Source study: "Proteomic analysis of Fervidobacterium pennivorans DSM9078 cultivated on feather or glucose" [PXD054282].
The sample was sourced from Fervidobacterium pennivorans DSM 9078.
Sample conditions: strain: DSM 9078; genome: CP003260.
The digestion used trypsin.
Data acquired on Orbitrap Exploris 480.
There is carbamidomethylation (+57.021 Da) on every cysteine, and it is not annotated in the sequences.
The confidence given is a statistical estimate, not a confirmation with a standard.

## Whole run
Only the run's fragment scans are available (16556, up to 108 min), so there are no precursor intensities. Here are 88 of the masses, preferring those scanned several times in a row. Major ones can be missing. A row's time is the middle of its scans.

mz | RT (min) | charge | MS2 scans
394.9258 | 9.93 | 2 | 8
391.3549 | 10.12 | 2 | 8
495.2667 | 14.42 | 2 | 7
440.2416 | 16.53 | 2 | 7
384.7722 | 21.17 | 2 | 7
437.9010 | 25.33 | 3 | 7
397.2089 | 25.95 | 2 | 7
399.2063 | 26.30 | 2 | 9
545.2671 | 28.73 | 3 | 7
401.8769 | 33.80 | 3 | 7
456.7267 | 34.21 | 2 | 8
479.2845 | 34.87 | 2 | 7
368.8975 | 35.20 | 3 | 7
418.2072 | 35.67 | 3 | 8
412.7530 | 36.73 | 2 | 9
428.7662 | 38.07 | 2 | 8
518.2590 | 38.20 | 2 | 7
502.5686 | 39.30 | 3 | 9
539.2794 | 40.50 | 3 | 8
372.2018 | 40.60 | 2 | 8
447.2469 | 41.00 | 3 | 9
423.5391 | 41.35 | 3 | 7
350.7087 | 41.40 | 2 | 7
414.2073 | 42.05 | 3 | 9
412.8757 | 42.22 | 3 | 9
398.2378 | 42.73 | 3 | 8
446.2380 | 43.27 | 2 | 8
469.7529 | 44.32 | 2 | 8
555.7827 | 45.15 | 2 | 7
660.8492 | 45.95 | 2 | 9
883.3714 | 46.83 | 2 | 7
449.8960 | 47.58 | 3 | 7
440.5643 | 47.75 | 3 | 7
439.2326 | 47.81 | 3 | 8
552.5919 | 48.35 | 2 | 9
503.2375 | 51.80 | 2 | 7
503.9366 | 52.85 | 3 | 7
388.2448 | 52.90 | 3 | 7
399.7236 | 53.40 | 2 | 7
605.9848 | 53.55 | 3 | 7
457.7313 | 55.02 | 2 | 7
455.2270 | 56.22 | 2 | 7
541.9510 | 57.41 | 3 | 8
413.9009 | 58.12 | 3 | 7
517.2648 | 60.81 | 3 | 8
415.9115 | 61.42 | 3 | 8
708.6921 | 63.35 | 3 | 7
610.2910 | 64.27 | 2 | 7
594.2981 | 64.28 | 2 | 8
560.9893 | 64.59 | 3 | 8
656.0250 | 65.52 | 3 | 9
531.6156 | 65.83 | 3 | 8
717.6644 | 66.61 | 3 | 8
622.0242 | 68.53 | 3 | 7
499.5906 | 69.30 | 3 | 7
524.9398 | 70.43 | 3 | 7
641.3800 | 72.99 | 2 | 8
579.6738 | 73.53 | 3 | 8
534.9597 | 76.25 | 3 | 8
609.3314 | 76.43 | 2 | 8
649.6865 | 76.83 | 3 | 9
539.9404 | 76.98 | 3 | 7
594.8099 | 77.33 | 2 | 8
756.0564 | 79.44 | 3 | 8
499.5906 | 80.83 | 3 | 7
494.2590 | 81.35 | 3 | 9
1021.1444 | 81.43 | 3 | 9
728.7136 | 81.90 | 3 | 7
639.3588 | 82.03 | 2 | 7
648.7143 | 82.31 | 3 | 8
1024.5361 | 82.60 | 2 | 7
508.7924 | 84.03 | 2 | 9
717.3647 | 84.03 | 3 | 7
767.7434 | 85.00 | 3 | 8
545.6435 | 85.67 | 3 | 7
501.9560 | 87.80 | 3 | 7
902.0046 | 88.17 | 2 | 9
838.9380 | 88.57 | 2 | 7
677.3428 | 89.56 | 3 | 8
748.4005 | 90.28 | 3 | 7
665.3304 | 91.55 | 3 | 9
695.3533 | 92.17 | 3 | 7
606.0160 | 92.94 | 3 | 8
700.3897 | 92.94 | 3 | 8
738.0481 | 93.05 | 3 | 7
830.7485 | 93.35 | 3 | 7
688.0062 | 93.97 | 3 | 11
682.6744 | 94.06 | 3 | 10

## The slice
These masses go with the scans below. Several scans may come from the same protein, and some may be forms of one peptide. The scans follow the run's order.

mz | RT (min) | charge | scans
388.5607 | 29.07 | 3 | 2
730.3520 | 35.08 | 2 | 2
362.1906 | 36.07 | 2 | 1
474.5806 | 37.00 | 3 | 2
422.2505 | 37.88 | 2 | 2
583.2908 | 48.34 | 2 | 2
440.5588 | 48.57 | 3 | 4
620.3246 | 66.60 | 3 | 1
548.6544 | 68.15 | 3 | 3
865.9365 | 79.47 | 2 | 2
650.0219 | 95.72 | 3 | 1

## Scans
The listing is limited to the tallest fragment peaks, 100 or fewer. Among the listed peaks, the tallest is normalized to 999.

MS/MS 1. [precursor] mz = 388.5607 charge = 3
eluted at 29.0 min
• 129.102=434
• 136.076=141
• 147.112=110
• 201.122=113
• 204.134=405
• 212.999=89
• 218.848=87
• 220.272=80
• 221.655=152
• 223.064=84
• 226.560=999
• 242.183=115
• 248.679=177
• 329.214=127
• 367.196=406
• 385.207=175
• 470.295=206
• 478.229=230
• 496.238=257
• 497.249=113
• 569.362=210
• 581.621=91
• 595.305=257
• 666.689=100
Likeliest peptide: LKEVVVEYGK
Probability: 0.99
Source protein: Transcriptional regulator with HTH domain and aminotransferase domain (Ferpe_0343, H9UAE1)
Fragment annotation: y1-H2O = 129.102, Imm-Y = 136.076, y1 = 147.112, y2 = 204.134, b2 = 242.183, y3 = 367.196, b4 = 470.295, y4-H2O = 478.229, y4 = 496.238, b5 = 569.362, y5 = 595.305

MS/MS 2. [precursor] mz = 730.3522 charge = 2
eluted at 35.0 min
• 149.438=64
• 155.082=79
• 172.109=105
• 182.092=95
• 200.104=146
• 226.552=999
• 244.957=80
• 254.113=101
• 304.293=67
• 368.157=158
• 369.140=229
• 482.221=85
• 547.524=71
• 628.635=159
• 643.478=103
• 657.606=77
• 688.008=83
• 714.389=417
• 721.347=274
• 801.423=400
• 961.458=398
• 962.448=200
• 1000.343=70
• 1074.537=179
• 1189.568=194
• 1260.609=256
Likeliest peptide: QAADLCSPSLNQR
Probability: 0.99
Source protein: Transcriptional regulator with HTH domain and aminotransferase domain (Ferpe_0343, H9UAE1)
Fragment annotation: a2 = 172.109, b2-H2O = 182.092, b2 = 200.104, b3-NH3 = 254.113, b4-H2O = 368.157, b4-NH3 = 369.140, b5-NH3 = 482.221, y6 = 714.389, parent-H2O++ = 721.347, y7 = 801.423, y8 = 961.458, y9 = 1074.537, y10 = 1189.568, y11 = 1260.609

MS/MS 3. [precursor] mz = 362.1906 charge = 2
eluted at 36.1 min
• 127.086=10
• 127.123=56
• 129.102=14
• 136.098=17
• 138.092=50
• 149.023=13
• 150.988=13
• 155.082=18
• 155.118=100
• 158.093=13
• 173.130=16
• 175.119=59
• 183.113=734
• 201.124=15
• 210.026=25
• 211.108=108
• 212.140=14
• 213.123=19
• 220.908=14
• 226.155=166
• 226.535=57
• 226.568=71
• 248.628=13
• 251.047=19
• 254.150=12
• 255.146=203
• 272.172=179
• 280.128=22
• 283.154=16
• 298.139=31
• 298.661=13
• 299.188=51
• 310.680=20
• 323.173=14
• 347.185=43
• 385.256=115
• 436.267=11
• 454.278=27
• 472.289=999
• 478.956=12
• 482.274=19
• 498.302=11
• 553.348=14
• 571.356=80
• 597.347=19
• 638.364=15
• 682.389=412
Likeliest peptide: unidentified

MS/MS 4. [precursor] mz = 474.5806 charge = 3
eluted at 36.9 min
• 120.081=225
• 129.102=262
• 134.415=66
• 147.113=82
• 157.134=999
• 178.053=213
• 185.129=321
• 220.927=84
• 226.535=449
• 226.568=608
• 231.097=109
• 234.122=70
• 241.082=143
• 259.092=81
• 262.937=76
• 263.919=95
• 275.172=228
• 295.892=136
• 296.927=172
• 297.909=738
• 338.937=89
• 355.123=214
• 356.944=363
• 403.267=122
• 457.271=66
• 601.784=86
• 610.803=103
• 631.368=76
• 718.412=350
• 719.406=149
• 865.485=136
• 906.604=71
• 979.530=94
Likeliest peptide: ALEENFSDIKGAK
Probability: 0.99
Source protein: Transcriptional regulator with HTH domain and aminotransferase domain (Ferpe_0343, H9UAE1)
Fragment annotation: Imm-F = 120.081, y1-H2O = 129.102, y1 = 147.113, a2 = 157.134, b2 = 185.129, y3 = 275.172, y4 = 403.267, y7 = 718.412, y8 = 865.485, y9 = 979.530

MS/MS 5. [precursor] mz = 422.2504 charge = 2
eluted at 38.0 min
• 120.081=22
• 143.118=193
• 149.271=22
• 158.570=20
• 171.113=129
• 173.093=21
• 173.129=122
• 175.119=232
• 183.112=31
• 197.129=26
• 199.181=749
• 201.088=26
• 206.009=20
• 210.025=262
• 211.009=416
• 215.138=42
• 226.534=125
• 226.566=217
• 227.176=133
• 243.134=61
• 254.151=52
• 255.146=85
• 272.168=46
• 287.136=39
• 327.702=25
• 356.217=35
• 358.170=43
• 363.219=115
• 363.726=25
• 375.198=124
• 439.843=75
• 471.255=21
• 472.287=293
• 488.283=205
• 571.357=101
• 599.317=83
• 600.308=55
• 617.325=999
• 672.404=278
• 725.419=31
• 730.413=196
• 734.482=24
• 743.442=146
Likeliest peptide: LIEIAER
Probability: 0.98
Source protein: Transcriptional regulator with HTH domain and aminotransferase domain (Ferpe_0343, H9UAE1)
Fragment annotation: internal AE-CO = 173.093, y1 = 175.119, a2 = 199.181, internal AE = 201.088, internal IE-CO = 215.138, b2 = 227.176, internal IE = 243.134, y2-NH3 = 287.136, b3 = 356.217, y3-NH3 = 358.170, y3 = 375.198, y4-NH3 = 471.255, y4 = 488.283, y5-H2O = 599.317, y5 = 617.325, y6 = 730.413
Probable co-eluting peptide: VATVSLPR, 2+, precursor 421.76. Ions: b2 = 171.113, y4 = 472.287, y5 = 571.357, y6 = 672.404, y7 = 743.442

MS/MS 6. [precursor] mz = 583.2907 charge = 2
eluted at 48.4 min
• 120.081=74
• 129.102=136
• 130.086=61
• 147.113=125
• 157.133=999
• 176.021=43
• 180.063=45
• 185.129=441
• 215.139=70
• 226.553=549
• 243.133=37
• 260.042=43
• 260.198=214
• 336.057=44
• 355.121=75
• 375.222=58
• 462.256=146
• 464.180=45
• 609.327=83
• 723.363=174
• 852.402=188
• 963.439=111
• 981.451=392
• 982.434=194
Against scan 4, this peptide measures about 256.15 Da lighter. Recurring here: scan 4's b2 and y1. Shifted by that mass: scan 4's y7 to 462.256 (y4 here), y8 to 609.327 (y5 here), y9 to 723.363 (y6 here).
Likeliest peptide: ALEENFSDIK
Probability: 0.99
Source protein: Transcriptional regulator with HTH domain and aminotransferase domain (Ferpe_0343, H9UAE1)
Fragment annotation: Imm-F = 120.081, y1-H2O = 129.102, y1-NH3 = 130.086, y1 = 147.113, a2 = 157.133, b2 = 185.129, internal LE-CO = 215.139, internal LE = 243.133, y2 = 260.198, y3 = 375.222, y4 = 462.256, internal NFSD = 464.180, y5 = 609.327, y6 = 723.363, y7 = 852.402, y8-H2O = 963.439, y8 = 981.451

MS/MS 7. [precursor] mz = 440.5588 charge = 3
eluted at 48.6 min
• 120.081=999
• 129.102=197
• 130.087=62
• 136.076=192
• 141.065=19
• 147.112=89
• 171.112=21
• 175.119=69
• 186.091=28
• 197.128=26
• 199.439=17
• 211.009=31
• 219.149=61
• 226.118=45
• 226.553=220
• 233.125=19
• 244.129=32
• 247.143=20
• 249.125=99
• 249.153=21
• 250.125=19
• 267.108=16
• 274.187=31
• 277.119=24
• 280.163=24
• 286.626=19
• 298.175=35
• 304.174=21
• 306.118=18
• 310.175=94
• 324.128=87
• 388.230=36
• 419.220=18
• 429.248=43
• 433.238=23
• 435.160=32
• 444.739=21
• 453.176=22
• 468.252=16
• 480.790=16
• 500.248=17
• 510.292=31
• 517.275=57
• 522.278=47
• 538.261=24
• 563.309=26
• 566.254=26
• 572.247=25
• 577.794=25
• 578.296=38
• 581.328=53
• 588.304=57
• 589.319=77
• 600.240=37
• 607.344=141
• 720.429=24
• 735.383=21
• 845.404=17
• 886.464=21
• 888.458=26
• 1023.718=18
Likeliest peptide: FEGEHLPSLYK
Probability: 0.99
Source protein: Transcriptional regulator with HTH domain and aminotransferase domain (Ferpe_0343, H9UAE1)
Fragment annotation: Imm-F = 120.081, y1-H2O = 129.102, y1-NH3 = 130.087, Imm-Y = 136.076, y1 = 147.112, a2 = 249.125, internal EH = 267.108, b2 = 277.119, internal LPS-H2O = 280.163, internal LPS = 298.175, y5++ = 304.174, internal GEH-H2O = 306.118, y2 = 310.175, internal GEH = 324.128, y7++ = 429.248, y4 = 510.292, y9++ = 522.278, a5 = 572.247, y10-H2O++ = 577.794, b5 = 600.240, y5 = 607.344, y6 = 720.429

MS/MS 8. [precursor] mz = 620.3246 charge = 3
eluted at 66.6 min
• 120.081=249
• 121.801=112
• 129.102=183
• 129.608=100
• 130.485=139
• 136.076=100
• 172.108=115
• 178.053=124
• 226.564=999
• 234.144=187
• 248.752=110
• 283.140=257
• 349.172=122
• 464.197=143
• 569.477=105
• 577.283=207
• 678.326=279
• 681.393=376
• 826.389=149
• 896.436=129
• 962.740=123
Likeliest peptide: KIYYIPGQAFTIDDSK
Probability: 0.90
Source protein: Transcriptional regulator with HTH domain and aminotransferase domain (Ferpe_0343, H9UAE1)
Fragment annotation: Imm-F = 120.081, y1-H2O = 129.102, Imm-Y = 136.076, y2 = 234.144, internal PGQ = 283.140, y3 = 349.172, y4 = 464.197, y5 = 577.283, y6 = 678.326, b5 = 681.393, y8 = 896.436

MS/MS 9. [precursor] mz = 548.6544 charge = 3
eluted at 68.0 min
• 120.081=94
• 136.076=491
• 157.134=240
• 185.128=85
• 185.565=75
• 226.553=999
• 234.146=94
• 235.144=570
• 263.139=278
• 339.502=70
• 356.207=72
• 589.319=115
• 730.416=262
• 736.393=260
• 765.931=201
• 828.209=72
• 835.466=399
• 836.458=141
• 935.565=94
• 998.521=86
Likeliest peptide: LAGPDRVILLNTFSK
Probability: 0.90
Source protein: Transcriptional regulator with HTH domain and aminotransferase domain (Ferpe_0343, H9UAE1)
Fragment annotation: Imm-F = 120.081, a2 = 157.134, b2 = 185.128, y2 = 234.146, y13++ = 730.416, y14++ = 765.931, b9 = 935.565

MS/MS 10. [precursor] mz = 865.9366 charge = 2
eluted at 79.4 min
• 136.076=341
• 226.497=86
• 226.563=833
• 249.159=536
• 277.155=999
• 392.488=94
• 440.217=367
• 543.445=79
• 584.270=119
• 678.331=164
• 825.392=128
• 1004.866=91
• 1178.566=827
Likeliest peptide: IYYIPGQAFTIDDSK
Probability: 0.90
Source protein: Transcriptional regulator with HTH domain and aminotransferase domain (Ferpe_0343, H9UAE1)
Fragment annotation: Imm-Y = 136.076, a2 = 249.159, b2 = 277.155, b3 = 440.217, y6 = 678.331, y7 = 825.392, y11 = 1178.566

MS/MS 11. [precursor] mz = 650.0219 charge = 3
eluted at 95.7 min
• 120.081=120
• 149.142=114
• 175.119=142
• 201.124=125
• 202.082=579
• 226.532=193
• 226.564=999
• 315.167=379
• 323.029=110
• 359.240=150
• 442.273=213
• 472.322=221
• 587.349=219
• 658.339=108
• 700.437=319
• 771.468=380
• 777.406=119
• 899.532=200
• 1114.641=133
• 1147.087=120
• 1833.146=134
Likeliest peptide: SNLLFTTGSQQALDLLAR
Probability: 0.99
Source protein: Transcriptional regulator with HTH domain and aminotransferase domain (Ferpe_0343, H9UAE1)
Fragment annotation: Imm-F = 120.081, y1 = 175.119, b2 = 202.082, b3 = 315.167, y3 = 359.240, y4 = 472.322, y5 = 587.349, y6 = 700.437, y7 = 771.468, b7 = 777.406, y8 = 899.532

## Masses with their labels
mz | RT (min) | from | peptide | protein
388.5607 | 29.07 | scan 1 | LKEVVVEYGK | Transcriptional regulator with HTH domain and aminotransferase domain (H9UAE1)
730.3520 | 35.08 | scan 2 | QAADLCSPSLNQR | Transcriptional regulator with HTH domain and aminotransferase domain (H9UAE1)
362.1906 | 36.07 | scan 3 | no label | -
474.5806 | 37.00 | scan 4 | ALEENFSDIKGAK | Transcriptional regulator with HTH domain and aminotransferase domain (H9UAE1)
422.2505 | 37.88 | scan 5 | LIEIAER | Transcriptional regulator with HTH domain and aminotransferase domain (H9UAE1)
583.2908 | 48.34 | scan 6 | ALEENFSDIK | Transcriptional regulator with HTH domain and aminotransferase domain (H9UAE1)
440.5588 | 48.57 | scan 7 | FEGEHLPSLYK | Transcriptional regulator with HTH domain and aminotransferase domain (H9UAE1)
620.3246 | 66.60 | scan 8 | KIYYIPGQAFTIDDSK | Transcriptional regulator with HTH domain and aminotransferase domain (H9UAE1)
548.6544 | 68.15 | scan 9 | LAGPDRVILLNTFSK | Transcriptional regulator with HTH domain and aminotransferase domain (H9UAE1)
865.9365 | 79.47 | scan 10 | IYYIPGQAFTIDDSK | Transcriptional regulator with HTH domain and aminotransferase domain (H9UAE1)
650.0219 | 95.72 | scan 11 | SNLLFTTGSQQALDLLAR | Transcriptional regulator with HTH domain and aminotransferase domain (H9UAE1)

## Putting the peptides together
- Scans 1, 2, 4, 5, 6, 7, 8, 9, 10 and 11: 10 peptides of Transcriptional regulator with HTH domain and aminotransferase domain (Ferpe_0343, H9UAE1). These scans cover residues 96-113, 199-205, 221-246, 272-284, 316-328, 359-374 and 397-406 of its 411 residues.